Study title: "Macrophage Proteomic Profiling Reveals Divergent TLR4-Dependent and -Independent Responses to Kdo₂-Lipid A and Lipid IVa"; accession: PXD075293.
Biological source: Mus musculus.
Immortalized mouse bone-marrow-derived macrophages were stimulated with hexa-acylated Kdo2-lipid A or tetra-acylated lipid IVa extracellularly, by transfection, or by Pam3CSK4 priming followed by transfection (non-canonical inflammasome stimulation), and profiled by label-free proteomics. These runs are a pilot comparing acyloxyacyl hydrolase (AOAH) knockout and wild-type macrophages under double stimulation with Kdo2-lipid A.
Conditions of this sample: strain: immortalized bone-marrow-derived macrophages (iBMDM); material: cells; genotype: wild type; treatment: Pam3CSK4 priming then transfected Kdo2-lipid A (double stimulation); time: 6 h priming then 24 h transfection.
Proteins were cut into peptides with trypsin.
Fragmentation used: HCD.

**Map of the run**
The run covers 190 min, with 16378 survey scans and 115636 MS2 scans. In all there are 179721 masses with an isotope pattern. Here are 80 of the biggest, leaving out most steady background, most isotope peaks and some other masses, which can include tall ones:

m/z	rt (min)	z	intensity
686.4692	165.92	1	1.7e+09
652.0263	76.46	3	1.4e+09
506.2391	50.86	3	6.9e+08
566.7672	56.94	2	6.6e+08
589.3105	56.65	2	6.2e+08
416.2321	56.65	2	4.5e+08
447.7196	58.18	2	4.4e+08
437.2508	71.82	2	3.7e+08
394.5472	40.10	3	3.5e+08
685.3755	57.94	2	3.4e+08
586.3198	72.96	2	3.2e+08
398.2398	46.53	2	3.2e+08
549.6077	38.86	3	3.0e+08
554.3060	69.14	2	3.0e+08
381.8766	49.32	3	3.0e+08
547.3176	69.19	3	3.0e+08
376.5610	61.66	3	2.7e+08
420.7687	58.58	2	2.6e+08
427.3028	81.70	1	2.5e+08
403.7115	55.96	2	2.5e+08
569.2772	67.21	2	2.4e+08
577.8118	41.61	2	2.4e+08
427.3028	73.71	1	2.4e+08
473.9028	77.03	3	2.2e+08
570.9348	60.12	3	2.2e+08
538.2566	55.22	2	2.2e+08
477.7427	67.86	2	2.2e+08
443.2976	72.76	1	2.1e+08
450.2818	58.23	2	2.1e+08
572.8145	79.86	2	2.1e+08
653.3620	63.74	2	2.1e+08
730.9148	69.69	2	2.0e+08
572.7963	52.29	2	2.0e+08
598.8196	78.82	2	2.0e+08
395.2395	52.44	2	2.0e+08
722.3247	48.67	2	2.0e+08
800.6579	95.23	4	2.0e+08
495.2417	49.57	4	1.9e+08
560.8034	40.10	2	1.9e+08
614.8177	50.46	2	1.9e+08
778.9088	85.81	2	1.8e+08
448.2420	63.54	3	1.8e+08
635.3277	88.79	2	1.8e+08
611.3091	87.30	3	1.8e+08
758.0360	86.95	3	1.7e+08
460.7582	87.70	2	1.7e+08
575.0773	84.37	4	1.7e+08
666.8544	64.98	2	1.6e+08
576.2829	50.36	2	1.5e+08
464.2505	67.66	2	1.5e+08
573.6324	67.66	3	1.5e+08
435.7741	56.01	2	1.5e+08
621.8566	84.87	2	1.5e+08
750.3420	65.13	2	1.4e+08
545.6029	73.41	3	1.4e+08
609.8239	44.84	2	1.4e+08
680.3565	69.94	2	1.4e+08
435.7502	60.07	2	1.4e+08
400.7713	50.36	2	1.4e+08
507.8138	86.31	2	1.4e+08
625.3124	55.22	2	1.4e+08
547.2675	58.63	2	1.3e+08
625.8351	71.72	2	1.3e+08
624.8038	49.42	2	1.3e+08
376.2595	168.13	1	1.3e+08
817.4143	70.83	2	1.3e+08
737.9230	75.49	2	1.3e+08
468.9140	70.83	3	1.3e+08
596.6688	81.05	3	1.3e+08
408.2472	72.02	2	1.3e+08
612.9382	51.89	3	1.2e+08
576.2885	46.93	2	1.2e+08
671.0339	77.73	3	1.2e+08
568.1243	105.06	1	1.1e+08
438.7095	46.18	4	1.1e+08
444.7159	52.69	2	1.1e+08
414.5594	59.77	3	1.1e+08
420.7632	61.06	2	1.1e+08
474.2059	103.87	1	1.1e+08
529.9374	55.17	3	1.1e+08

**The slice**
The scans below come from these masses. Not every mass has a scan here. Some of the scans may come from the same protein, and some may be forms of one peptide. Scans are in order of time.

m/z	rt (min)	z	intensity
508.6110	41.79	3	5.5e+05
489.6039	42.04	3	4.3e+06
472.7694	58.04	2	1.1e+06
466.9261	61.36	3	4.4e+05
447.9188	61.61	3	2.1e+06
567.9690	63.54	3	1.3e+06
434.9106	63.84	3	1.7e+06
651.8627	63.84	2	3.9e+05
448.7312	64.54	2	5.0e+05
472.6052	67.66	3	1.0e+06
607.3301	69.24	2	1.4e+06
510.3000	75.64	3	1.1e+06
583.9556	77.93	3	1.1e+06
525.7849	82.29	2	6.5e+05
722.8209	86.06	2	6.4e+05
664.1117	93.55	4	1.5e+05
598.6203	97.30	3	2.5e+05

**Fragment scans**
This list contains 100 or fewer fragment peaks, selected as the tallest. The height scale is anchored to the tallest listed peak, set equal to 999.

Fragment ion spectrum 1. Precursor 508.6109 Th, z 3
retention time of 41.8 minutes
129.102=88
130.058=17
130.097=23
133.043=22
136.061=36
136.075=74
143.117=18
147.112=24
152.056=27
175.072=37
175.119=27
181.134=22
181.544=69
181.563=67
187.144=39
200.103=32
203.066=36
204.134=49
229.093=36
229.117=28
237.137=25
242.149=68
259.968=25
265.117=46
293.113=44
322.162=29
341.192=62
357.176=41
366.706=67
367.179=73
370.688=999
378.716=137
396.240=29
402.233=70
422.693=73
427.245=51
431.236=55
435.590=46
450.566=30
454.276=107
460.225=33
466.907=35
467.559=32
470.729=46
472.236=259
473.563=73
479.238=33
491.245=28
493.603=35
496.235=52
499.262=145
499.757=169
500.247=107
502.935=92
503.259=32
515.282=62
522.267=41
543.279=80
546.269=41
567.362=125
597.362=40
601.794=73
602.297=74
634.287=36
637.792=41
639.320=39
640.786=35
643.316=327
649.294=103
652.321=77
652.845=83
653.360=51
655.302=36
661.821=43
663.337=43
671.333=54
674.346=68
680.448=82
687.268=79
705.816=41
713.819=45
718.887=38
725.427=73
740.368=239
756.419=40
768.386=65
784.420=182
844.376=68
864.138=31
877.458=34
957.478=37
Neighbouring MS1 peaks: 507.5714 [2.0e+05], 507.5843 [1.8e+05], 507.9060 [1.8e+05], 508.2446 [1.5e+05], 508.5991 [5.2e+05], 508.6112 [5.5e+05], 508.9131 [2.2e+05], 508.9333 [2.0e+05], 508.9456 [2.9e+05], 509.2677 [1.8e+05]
Peak labels: y1-H2O (129.10), y1 (147.11), a2 (175.07), b2 (203.07), y2 (341.19), y6-NH3^2 (396.24), b7^2 (422.69), y3 (454.28), b8-NH3^2 (470.73), b8^2 (479.24), prec-NH3^3 (502.94), y4 (567.36), y9^2 (597.36), y5 (680.45), y11^2 (718.89), b7 (844.38), b8 (957.48)
Peptide: SDQKQEQLLLH[Carbamidomethyl]K
How sure: unlikely

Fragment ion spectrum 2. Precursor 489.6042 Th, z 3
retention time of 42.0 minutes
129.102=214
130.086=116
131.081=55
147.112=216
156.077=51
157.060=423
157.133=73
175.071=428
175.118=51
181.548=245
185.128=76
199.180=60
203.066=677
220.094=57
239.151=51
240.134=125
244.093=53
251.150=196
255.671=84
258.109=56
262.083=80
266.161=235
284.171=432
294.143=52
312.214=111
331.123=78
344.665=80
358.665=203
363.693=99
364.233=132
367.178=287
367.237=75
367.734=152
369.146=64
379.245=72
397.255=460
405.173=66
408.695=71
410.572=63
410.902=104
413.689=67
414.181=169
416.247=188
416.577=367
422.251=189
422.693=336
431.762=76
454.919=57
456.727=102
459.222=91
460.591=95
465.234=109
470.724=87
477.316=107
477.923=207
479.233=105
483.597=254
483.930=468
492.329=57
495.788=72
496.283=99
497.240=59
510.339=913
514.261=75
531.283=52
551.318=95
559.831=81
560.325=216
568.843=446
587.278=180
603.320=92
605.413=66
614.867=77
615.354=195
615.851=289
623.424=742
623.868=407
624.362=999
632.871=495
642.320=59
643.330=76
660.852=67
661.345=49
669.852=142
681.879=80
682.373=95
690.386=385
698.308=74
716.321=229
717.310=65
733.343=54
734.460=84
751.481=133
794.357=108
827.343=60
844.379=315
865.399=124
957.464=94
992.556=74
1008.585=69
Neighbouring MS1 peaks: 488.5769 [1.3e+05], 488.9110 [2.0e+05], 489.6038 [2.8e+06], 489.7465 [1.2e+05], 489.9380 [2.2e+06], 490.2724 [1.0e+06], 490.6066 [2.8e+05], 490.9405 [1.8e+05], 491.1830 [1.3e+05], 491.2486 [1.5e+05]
Peak labels: y1-H2O (129.10), y1-NH3 (130.09), y1 (147.11), a2 (175.07), b2 (203.07), int. DQ (244.09), int. LH (251.15), y4^2 (255.67), int. QE (258.11), y2-H2O (266.16), y2 (284.17), b5^2 (294.14), y5^2 (312.21), b3 (331.12), b6^2 (358.67), int. LLH (364.23), y6-NH3^2 (367.73), y3-H2O (379.25), y3 (397.26), b7-H2O^2 (413.69), b7-NH3^2 (414.18), y10^3 (422.25), b7^2 (422.69), y7-H2O^2 (431.76), b4 (459.22), y11^3 (460.59), b8-NH3^2 (470.72), int. LLLH (477.32), b8^2 (479.23), prec-H2O^3 (483.60), prec-NH3^3 (483.93), y4-H2O (492.33), y8-H2O^2 (495.79), y8-NH3^2 (496.28), y4 (510.34), int. QKQE (514.26), y9-H2O^2 (559.83), y9-NH3^2 (560.33), y9^2 (568.84), b5 (587.28), y5 (623.42), y10-H2O^2 (623.87), y10-NH3^2 (624.36), y10^2 (632.87), b11^2 (660.85), y11-NH3^2 (681.88), y11^2 (690.39), b6-H2O (698.31), b6 (716.32), y6-NH3 (734.46), y6 (751.48), b7-NH3 (827.34), b7 (844.38), b8 (957.46), y8 (1008.59)
Peptide: SDQKQEQLLLHK
How sure: confident

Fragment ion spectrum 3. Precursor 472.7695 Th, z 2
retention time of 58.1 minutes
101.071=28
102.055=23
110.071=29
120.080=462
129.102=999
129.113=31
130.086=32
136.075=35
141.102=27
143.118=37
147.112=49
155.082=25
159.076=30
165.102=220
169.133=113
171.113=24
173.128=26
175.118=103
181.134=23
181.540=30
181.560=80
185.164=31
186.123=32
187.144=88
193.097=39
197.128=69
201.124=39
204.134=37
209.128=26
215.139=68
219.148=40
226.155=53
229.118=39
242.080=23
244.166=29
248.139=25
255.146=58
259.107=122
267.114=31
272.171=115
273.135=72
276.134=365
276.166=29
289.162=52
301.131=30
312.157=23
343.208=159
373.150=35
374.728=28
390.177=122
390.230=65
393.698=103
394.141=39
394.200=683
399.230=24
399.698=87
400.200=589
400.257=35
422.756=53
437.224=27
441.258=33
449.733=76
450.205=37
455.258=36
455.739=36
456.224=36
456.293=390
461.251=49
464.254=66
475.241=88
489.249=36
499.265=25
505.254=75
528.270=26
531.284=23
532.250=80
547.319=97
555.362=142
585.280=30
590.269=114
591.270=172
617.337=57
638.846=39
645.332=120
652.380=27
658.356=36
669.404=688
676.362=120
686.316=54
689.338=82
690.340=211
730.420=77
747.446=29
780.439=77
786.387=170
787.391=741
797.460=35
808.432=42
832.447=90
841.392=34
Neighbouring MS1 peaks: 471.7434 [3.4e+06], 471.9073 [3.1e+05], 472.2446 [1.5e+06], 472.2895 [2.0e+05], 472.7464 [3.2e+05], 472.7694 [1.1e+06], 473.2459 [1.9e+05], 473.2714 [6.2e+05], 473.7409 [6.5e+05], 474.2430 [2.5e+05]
Peak labels: Q immonium (101.07), F immonium (120.08), R immonium (129.11), y1 (175.12), a2 (248.14), y2-NH3 (255.15), b2-NH3 (259.11), y2 (272.17), b2 (276.13), y3 (343.21), b3-NH3 (373.15), b3 (390.18), y7^2 (399.23), int. QNVI (455.26), y4 (456.29), a4 (461.25), prec-NH3^2 (464.25), b4 (489.25), y5 (555.36), y6-NH3 (652.38), y6 (669.40), y7-NH3 (780.44), y7 (797.46)
Peptide: FQNVIAPR
How sure: confident

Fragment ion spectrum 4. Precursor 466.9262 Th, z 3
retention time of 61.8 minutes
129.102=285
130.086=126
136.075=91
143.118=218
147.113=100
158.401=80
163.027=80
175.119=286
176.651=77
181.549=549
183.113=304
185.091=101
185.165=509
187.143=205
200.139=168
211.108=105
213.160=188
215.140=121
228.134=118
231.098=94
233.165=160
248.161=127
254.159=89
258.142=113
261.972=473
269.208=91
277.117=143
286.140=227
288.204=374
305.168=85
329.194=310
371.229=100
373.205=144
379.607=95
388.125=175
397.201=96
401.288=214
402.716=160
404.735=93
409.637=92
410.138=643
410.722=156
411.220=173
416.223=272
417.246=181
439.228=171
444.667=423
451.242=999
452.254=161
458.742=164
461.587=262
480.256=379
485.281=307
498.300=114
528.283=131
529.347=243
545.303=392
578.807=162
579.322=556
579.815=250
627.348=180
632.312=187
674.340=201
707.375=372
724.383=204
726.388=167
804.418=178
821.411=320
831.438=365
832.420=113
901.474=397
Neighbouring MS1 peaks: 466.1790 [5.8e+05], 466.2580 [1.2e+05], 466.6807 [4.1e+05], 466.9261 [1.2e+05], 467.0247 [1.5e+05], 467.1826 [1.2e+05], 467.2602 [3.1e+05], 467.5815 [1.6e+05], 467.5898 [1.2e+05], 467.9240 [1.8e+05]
Peak labels: y1-H2O (129.10), y1-NH3 (130.09), Y immonium (136.08), y1 (147.11), a2 (185.17), b2 (213.16), int. LDG (286.14), y6^2 (402.72), y7^2 (451.24), b5 (498.30), y5 (707.38), y6 (804.42), y7 (901.47)
Peptide: VLDGIPPPYDK[Carbamidomethyl]K
How sure: unlikely
Not ruled out: VLDGIPPPYD[Carbamidomethyl]KK (unlikely)
The doubt is over which residue is modified.

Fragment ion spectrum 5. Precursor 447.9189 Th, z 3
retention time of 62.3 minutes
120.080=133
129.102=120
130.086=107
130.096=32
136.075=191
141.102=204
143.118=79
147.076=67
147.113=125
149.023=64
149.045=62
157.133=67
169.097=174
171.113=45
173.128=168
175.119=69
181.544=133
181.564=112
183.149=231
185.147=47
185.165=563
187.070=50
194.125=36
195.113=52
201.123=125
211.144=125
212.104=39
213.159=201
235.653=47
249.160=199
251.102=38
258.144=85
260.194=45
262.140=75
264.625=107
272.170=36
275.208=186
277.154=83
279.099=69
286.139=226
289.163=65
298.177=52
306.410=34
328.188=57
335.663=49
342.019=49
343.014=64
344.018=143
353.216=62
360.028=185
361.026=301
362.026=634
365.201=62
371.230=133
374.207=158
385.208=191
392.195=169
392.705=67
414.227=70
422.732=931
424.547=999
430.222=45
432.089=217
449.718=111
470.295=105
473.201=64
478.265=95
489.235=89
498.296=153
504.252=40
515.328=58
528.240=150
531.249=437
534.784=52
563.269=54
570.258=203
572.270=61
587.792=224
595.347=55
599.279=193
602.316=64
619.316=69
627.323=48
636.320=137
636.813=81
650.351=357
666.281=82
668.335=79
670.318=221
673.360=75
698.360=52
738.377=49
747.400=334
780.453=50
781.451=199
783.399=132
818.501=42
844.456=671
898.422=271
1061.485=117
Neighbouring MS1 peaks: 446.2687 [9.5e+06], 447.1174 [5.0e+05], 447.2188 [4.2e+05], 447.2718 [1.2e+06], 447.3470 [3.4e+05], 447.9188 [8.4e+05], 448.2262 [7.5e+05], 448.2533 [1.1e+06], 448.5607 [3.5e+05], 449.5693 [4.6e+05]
Peak labels: y1-H2O (129.10), y1-NH3 (130.09), Y immonium (136.08), y1 (147.11), a2 (185.17), b2 (213.16), y2 (275.21), y4^2 (277.15), int. LDG (286.14), b3 (328.19), y6-H2O^2 (365.20), y6^2 (374.21), b4 (385.21), y7^2 (422.73), a5 (470.30), int. PPYD (473.20), b5 (498.30), int. PPPYD (570.26), b6 (595.35), y5 (650.35), y6 (747.40), y7 (844.46)
Peptide: VLDGIPPPYDKK
How sure: confident

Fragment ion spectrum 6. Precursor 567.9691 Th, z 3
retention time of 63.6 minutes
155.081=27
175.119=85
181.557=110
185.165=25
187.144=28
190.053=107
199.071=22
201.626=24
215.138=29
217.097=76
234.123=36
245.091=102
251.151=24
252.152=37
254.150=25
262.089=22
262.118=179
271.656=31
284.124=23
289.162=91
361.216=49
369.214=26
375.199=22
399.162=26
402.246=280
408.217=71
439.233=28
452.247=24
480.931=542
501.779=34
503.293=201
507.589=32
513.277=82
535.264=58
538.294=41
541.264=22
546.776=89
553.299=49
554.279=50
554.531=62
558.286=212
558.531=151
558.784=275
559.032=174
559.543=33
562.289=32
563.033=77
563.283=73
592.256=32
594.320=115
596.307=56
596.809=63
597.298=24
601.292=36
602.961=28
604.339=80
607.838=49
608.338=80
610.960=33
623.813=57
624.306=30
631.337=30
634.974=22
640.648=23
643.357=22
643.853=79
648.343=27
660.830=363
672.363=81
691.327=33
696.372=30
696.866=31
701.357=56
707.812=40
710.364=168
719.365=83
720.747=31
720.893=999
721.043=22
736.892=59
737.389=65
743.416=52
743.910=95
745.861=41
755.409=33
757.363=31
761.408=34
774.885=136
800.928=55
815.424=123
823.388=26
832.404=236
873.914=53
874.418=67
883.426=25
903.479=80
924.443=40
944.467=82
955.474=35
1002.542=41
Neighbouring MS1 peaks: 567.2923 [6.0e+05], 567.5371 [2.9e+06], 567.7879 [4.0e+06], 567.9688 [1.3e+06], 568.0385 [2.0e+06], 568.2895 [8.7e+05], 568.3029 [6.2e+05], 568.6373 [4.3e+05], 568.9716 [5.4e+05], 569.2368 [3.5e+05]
Peak labels: y1 (175.12), a2 (234.12), b2-NH3 (245.09), int. PGV (254.15), b2 (262.12), b4-NH3 (399.16), y7-NH3^2 (408.22), y8^2 (452.25), y14^3 (480.93), y9^2 (501.78), int. PGVGQV (538.29), b6-H2O (554.28), prec-NH3^3 (562.29), y11^2 (594.32), y12^2 (643.85), y13^2 (672.36), y14^2 (720.89), y6-H2O (743.42), y6 (761.41), y7-NH3 (815.42), y8 (903.48), b10-NH3 (924.44), y9 (1002.54)
Peptide: FNPGVGQVAATDEIKR
How sure: confident
Probable co-eluting peptide: LRQDLEAEHVEVEDTTLNR (4+, m/z 567.54): y2 (289.16), y3 (402.25), y4 (503.29), b4 (513.28), y5 (604.34), y6 (719.37), b8 (955.47)

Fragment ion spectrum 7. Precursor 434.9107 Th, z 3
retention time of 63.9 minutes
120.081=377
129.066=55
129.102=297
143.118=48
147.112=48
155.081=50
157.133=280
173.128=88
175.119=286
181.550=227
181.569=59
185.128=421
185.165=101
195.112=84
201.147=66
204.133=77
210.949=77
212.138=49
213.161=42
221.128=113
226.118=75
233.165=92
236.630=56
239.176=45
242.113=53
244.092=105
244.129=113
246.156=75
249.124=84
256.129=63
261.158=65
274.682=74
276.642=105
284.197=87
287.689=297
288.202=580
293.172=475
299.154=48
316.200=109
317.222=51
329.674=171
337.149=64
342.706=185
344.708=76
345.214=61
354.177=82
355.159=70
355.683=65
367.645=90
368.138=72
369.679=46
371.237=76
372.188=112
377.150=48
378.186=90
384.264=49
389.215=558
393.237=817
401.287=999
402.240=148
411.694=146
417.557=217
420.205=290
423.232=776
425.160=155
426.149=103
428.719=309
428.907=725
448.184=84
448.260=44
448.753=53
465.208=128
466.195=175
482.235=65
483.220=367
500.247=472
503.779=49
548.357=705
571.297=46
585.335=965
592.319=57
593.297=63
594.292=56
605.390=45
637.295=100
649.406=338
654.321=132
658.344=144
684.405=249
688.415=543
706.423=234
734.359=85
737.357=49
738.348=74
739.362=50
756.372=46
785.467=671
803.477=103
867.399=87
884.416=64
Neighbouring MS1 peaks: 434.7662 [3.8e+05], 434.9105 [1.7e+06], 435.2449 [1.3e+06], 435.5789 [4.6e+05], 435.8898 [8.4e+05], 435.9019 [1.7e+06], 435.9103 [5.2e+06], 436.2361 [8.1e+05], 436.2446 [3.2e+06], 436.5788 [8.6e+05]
Peak labels: F immonium (120.08), int. PG (155.08), y1 (175.12), y3^2 (201.15), int. TF-CO (221.13), b2-H2O (226.12), int. FL-CO (233.17), b4-NH3^2 (242.11), int. DQ (244.09), b2 (244.13), int. TF (249.12), int. PGT (256.13), int. FL (261.16), y4^2 (274.68), y2 (288.20), b5^2 (299.15), y5-H2O^2 (316.20), y6-H2O^2 (344.71), b3-H2O (354.18), b3-NH3 (355.16), b7-NH3^2 (369.68), b3 (372.19), b7^2 (378.19), y3-NH3 (384.26), y7-H2O^2 (393.24), y3 (401.29), y7^2 (402.24), prec-H2O^3 (428.91), b4-H2O (482.24), b4-NH3 (483.22), b4 (500.25), y4 (548.36), b6-NH3 (637.30), y5 (649.41), b6 (654.32), y6-H2O (688.42), y6 (706.42), b7-H2O (737.36), b7-NH3 (738.35), y7-H2O (785.47), y7 (803.48)
Peptide: KDQQPGTFLLR
How sure: confident

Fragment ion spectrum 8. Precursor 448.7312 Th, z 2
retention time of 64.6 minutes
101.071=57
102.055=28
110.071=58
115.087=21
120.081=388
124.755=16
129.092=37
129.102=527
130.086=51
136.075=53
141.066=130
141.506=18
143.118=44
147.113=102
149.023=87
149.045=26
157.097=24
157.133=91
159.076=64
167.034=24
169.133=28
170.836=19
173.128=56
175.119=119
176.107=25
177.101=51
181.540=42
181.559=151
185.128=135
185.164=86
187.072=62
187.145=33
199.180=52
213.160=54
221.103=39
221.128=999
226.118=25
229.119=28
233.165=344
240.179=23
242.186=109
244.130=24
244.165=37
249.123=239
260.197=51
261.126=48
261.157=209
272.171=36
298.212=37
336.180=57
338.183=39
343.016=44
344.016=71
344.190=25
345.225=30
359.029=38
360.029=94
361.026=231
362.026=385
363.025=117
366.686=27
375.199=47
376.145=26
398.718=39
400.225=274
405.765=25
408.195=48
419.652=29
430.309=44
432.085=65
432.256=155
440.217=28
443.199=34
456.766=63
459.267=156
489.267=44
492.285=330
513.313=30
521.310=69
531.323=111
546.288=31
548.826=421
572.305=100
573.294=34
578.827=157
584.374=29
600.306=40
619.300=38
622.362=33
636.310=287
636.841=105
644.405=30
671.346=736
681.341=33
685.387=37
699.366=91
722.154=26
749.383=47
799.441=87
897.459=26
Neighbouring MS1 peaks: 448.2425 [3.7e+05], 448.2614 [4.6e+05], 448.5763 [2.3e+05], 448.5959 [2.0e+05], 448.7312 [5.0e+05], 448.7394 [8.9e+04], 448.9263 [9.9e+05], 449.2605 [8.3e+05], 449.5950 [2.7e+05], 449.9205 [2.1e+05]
Peak labels: F immonium (120.08), y1-H2O (129.10), y1-NH3 (130.09), y1 (147.11), a2 (233.17), y2-NH3 (244.13), b2 (261.16), y6-NH3^2 (366.69), y6^2 (375.20), b3 (408.20), prec-NH3^2 (440.22), y4 (489.27), y5-CH4SO (572.31), b5 (636.31), y6-CH4SO (685.39), y6 (749.38)
Peptide: FLM[Oxidation]LDNK
How sure: possible

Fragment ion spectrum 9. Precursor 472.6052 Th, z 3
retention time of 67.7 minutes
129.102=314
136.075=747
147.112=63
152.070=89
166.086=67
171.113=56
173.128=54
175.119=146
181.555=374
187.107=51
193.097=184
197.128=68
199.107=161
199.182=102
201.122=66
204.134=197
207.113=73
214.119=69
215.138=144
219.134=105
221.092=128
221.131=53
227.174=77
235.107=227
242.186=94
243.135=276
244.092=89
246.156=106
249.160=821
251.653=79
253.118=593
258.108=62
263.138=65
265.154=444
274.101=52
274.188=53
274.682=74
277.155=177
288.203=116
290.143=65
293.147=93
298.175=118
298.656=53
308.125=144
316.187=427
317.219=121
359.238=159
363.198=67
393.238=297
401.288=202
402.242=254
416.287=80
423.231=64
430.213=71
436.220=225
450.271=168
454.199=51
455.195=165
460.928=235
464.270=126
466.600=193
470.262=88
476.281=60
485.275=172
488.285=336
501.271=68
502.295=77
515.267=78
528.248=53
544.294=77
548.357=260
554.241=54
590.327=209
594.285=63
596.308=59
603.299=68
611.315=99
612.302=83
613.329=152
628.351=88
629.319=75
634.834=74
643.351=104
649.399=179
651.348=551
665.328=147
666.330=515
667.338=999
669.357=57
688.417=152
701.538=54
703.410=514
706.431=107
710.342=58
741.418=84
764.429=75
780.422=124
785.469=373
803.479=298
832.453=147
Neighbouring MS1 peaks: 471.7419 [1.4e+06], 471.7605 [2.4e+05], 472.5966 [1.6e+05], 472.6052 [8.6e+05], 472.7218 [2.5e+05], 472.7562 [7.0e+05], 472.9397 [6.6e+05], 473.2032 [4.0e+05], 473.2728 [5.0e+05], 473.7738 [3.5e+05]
Relative to scan 7, this peptide measures about 113.08 Da heavier. The peaks in common include that scan's y2, y3, y4, y4^2, y5, y6, y7 and y7^2. Shifted by that mass: scan 7's b3 to 485.28 (b4 here), b4 to 613.33 (b5 here).
Peak labels: y1 (175.12), b2 (242.19), b4^2 (243.14), y4^2 (274.68), y2 (288.20), b5-NH3^2 (298.66), y7-H2O^2 (393.24), y3 (401.29), y7^2 (402.24), prec-H2O^3 (466.60), b4 (485.28), y4 (548.36), b5-NH3 (596.31), b5 (613.33), y11-NH3^2 (643.35), y5 (649.40), y6-H2O (688.42), y6 (706.43), y7-H2O (785.47), y7 (803.48)
Peptide: LKDQQPGTFLLR
How sure: confident

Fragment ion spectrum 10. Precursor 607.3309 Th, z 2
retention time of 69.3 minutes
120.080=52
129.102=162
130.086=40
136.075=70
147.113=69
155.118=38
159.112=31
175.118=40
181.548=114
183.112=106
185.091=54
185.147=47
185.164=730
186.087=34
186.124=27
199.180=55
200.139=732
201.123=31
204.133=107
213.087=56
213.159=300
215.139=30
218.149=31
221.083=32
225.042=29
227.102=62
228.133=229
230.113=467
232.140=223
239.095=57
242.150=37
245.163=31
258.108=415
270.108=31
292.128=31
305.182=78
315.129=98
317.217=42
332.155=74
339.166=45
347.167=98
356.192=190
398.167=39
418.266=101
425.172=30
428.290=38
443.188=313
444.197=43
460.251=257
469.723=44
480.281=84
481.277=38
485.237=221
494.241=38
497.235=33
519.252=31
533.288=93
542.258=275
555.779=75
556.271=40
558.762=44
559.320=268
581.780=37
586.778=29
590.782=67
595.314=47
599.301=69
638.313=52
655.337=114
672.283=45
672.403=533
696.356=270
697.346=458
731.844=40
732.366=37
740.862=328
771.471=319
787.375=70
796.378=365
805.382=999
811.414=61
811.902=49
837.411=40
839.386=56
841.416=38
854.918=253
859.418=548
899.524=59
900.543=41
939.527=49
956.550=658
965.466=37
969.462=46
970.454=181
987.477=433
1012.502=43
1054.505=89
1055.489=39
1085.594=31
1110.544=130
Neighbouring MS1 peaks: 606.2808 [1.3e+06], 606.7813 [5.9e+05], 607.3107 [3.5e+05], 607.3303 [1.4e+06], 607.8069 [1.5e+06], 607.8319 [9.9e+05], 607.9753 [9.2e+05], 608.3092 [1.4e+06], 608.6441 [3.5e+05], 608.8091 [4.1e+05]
Peak labels: y1 (175.12), a2 (230.11), y2 (232.14), b2 (258.11), b3 (315.13), y3 (347.17), b4 (443.19), y4 (460.25), b5 (542.26), y5 (559.32), b6-NH3 (638.31), b6 (655.34), y6 (672.40), y7 (771.47), y8 (899.52), y9-NH3 (939.53), y9 (956.55), y10 (1085.59)
Peptide: [Carbamidomethyl]-AEGQVLVLDGR
How sure: possible
Not ruled out: AE[Carbamidomethyl]GQVLVLDGR (unlikely)
The doubt is over which residue is modified.

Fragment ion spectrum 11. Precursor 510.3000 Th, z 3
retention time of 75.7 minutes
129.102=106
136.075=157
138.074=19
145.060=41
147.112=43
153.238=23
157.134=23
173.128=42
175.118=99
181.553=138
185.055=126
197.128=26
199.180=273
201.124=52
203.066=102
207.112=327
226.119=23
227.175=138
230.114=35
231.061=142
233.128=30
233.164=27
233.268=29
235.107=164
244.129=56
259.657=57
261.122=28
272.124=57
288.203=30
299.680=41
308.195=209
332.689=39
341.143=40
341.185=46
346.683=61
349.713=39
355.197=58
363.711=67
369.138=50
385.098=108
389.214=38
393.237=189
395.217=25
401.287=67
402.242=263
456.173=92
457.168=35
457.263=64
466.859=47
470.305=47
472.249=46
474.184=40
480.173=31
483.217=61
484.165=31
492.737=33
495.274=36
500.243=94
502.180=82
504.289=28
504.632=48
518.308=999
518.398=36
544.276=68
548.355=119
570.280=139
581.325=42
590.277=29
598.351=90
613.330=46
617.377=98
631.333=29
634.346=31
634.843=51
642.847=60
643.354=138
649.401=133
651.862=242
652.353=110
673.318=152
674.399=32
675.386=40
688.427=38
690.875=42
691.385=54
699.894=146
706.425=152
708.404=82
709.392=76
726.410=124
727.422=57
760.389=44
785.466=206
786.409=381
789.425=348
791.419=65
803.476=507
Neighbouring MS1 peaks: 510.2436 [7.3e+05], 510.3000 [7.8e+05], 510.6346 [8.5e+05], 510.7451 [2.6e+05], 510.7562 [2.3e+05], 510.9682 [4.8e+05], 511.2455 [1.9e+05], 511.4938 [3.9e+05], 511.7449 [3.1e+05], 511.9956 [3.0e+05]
Compared with scan 9, the neutral mass is about 113.08 Da heavier. The peaks in common include that scan's y1, y2, y3, y4, y5, y6, y7 and y7^2. Moved by the same mass, divided by the ion's charge: scan 9's b4 to 598.35 (b5 here), b4^2 to 299.68 (b5^2 here), b5 to 726.41 (b6 here).
Peak labels: y1 (175.12), a2 (199.18), b2 (227.18), y2 (288.20), b5^2 (299.68), b6-NH3^2 (355.20), b6^2 (363.71), y7-H2O^2 (393.24), y3 (401.29), y7^2 (402.24), y8-H2O^2 (457.26), int. KDQQ (500.24), prec-H2O^3 (504.29), y4 (548.36), b5-NH3 (581.33), b5 (598.35), y11-H2O^2 (642.85), y11-NH3^2 (643.35), y5 (649.40), y11^2 (651.86), y12-NH3^2 (699.89), y6 (706.43), y12^2 (708.40), b6-NH3 (709.39), b6 (726.41), y7-H2O (785.47), y7 (803.48)
Peptide: LLKDQQPGTFLLR
How sure: confident

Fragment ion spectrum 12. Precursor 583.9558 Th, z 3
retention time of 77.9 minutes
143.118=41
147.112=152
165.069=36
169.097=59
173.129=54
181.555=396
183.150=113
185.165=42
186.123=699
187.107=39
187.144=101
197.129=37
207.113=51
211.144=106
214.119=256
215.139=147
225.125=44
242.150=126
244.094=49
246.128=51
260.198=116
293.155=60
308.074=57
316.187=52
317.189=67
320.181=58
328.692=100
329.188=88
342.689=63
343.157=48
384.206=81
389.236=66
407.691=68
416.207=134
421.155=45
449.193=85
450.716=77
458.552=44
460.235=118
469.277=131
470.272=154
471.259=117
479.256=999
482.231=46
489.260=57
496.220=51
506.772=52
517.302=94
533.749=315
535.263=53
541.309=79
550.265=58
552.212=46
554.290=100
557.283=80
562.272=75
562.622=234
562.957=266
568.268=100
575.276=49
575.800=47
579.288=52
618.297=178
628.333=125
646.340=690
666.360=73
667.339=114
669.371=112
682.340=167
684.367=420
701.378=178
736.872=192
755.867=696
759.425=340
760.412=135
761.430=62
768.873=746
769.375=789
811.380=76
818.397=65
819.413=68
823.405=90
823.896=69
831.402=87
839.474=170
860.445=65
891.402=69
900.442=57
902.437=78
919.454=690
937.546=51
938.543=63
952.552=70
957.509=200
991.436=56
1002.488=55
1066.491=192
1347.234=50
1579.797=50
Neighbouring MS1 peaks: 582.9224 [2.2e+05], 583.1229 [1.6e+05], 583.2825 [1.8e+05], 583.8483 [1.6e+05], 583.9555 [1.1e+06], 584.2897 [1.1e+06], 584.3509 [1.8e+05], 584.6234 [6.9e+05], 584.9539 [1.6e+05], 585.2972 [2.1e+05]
Peak labels: y1 (147.11), a2 (186.12), b2 (214.12), int. DQ (244.09), y2 (260.20), b5^2 (293.16), int. M[Oxidation]C[Carbamidomethyl] (308.07), b6^2 (342.69), y3 (389.24), b7-NH3^2 (407.69), b7^2 (416.21), int. M[Oxidation]C[Carbamidomethyl]I (421.16), y7^2 (460.24), int. VKDQ (471.26), b8^2 (496.22), y4 (517.30), y8^2 (533.75), prec-CH4SO^3 (562.62), prec-CH4SO^3 13C (562.96), b5-NH3 (568.27), y5-H2O (628.33), y5 (646.34), b6-H2O (666.36), b6-NH3 (667.34), b6 (684.37), y12-CH4SO^2 (736.87), y6 (759.43), y12^2 (768.87), y12^2 13C (769.38), b7 (831.40), y7-NH3 (902.44), y7 (919.45), b8 (991.44), y8-CH4SO (1002.49), y8 (1066.49)
Peptide: NVKDQVM[Oxidation]C[Carbamidomethyl]IEQEIK
How sure: confident

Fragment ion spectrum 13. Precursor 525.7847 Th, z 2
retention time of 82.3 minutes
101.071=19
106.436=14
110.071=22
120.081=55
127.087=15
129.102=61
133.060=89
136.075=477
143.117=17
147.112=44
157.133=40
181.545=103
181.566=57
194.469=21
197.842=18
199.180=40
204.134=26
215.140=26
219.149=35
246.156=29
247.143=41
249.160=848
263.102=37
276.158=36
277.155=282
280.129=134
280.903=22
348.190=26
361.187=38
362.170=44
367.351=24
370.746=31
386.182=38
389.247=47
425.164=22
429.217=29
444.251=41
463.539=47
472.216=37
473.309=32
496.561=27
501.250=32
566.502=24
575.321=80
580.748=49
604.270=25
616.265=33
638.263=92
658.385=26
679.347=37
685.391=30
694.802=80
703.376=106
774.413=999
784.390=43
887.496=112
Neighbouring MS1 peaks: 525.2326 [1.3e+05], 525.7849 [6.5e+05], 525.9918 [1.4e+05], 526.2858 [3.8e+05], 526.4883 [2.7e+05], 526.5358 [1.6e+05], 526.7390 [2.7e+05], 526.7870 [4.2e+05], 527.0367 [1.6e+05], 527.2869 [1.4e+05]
Peak labels: Q immonium (101.07), y1-H2O (129.10), Y immonium (136.08), y1 (147.11), a2 (249.16), y2 (276.16), b2 (277.16), b3 (348.19), int. AQW (386.18), y7^2 (444.25), y4 (575.32), y5 (703.38), y6 (774.41), y7 (887.50)
Peptide: YLAQWLEK
How sure: confident

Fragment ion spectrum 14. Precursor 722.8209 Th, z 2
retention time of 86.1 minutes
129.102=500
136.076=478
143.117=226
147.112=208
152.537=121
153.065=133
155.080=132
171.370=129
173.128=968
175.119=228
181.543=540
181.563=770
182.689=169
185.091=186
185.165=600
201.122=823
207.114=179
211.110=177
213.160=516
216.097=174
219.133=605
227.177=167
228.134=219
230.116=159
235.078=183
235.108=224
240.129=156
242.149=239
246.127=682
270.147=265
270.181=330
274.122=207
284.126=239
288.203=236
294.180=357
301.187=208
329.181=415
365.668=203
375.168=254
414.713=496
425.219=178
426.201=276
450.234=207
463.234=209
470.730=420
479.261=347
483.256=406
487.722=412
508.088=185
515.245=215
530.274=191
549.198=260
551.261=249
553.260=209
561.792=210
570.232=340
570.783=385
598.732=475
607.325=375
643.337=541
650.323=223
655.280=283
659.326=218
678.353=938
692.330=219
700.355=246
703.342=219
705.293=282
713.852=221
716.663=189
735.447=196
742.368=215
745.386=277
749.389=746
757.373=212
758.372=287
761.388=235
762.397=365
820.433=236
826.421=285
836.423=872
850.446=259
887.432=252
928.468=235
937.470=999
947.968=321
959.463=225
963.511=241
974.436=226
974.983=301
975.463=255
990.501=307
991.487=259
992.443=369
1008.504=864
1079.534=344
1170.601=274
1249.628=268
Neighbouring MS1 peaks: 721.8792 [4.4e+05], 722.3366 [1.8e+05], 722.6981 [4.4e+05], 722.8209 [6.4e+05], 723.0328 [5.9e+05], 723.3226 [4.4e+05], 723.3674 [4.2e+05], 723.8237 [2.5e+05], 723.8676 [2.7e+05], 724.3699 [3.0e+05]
Peak labels: a2 (185.17), y2-H2O (201.12), b2 (213.16), y2 (219.13), b3 (270.18), b6 (643.34), b7 (758.37), b9-H2O (974.44), b9 (992.44)
Peptide: IVGPEFDSM[Oxidation]M[Oxidation]STV
How sure: probable
Probable co-eluting peptide: TVQTAAANAASTAATSAAQNAFK (3+, m/z 722.70): y1 (147.11), y2 (294.18), b3 (329.18), y4 (479.26), y6 (678.35), y7 (749.39), y8 (836.42), y9 (937.47), y10 (1008.50)

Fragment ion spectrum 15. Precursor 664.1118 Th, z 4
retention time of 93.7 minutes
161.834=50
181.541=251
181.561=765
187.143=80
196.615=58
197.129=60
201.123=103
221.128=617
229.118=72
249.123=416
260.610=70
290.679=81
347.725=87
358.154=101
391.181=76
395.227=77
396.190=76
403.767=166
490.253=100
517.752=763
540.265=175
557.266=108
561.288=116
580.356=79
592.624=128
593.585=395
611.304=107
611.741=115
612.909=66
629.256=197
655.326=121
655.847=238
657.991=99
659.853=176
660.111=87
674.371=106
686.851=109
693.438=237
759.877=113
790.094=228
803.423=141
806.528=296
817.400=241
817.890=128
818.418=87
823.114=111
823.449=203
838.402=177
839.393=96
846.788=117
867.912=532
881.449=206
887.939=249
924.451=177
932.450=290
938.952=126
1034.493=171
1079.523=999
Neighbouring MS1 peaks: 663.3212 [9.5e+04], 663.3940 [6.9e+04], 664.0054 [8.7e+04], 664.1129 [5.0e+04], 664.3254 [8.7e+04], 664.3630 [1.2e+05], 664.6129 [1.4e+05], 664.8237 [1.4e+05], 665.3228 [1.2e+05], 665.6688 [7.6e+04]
Peak labels: b5^2 (290.68), b7^2 (403.77), b5 (580.36), prec-NH3^4 (659.85), b6 (693.44), y14^2 (759.88), b7 (806.53), y15^2 (817.40), y16^2 (867.91), y17^2 (924.45)
Peptide: RPNVLLLLTDDQDAELGGM[Oxidation]TPLKK
How sure: probable

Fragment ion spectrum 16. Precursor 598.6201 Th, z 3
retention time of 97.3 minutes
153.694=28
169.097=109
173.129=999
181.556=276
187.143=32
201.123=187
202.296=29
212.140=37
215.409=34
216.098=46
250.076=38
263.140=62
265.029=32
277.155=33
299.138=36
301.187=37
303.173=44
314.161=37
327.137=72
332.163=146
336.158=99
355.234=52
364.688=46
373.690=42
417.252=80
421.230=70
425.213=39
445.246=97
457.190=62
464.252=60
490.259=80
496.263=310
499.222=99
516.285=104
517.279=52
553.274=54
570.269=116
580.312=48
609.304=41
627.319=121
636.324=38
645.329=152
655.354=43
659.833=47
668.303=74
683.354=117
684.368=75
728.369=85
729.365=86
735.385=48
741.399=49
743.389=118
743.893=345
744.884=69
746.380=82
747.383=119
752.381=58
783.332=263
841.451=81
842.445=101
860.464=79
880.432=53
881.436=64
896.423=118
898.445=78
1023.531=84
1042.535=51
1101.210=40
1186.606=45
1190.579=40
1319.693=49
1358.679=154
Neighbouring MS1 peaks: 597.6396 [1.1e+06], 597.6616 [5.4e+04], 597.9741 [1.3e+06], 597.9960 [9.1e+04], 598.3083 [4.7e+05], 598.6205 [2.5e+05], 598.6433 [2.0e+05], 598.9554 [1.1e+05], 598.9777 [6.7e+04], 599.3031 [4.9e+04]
Peak labels: a2 (314.16), y3 (425.21), b3 (457.19), y4 (553.27), b4 (570.27), y5 (668.30), b5 (683.35), b6-H2O (752.38), y6 (783.33), b7-H2O (880.43), y7 (896.42), b7 (898.45)
Peptide: [Carbamidomethyl]-FHDLLSQLDDQYSR
How sure: possible
Not ruled out: FH[Carbamidomethyl]DLLSQLDDQYSR (unlikely); FHD[Carbamidomethyl]LLSQLDDQYSR (unlikely)
The doubt is over which residue is modified.

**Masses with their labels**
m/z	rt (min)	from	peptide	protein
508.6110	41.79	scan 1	SDQKQEQLLLH[Carbamidomethyl]K (only a guess)	Stat1, if the peptide is right
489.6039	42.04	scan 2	SDQKQEQLLLHK	Stat1
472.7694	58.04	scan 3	FQNVIAPR	Gns
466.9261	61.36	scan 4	VLDGIPPPYDK[Carbamidomethyl]K (only a guess)	Rpl13a, if the peptide is right
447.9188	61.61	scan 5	VLDGIPPPYDKK	Rpl13a
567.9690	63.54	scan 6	FNPGVGQVAATDEIKR	Ubr2
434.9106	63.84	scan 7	KDQQPGTFLLR	Stat1
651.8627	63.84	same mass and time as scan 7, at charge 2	KDQQPGTFLLR	Stat1
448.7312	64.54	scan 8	FLM[Oxidation]LDNK (only a guess)	Stat1, if the peptide is right
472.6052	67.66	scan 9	LKDQQPGTFLLR	Stat1
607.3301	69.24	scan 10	[Carbamidomethyl]-AEGQVLVLDGR (uncertain)	Rpl13a, if the peptide is right
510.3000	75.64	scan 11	LLKDQQPGTFLLR	Stat1
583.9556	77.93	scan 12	NVKDQVM[Oxidation]C[Carbamidomethyl]IEQEIK	Stat1
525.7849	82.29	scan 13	YLAQWLEK	Stat1
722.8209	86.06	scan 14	IVGPEFDSM[Oxidation]M[Oxidation]STV	Stat1
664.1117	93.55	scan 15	RPNVLLLLTDDQDAELGGM[Oxidation]TPLKK	Gns
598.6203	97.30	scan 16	[Carbamidomethyl]-FHDLLSQLDDQYSR (only a guess)	Stat1, if the peptide is right

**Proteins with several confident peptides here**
- Scans 2, 7, 9, 11, 12, 13 and 14: 7 peptides of Signal transducer and activator of transcription 1 (Stat1, P42225). These scans cover residues 33-40, 148-161, 190-201, 590-602 and 737-749 of its 749 residues. Scans 1, 8 and 16 may belong here too.
- Scans 3 and 15: 2 peptides of N-acetylglucosamine-6-sulfatase (Gns, Q8BFR4). These scans cover residues 38-61 and 240-247 of its 544 residues.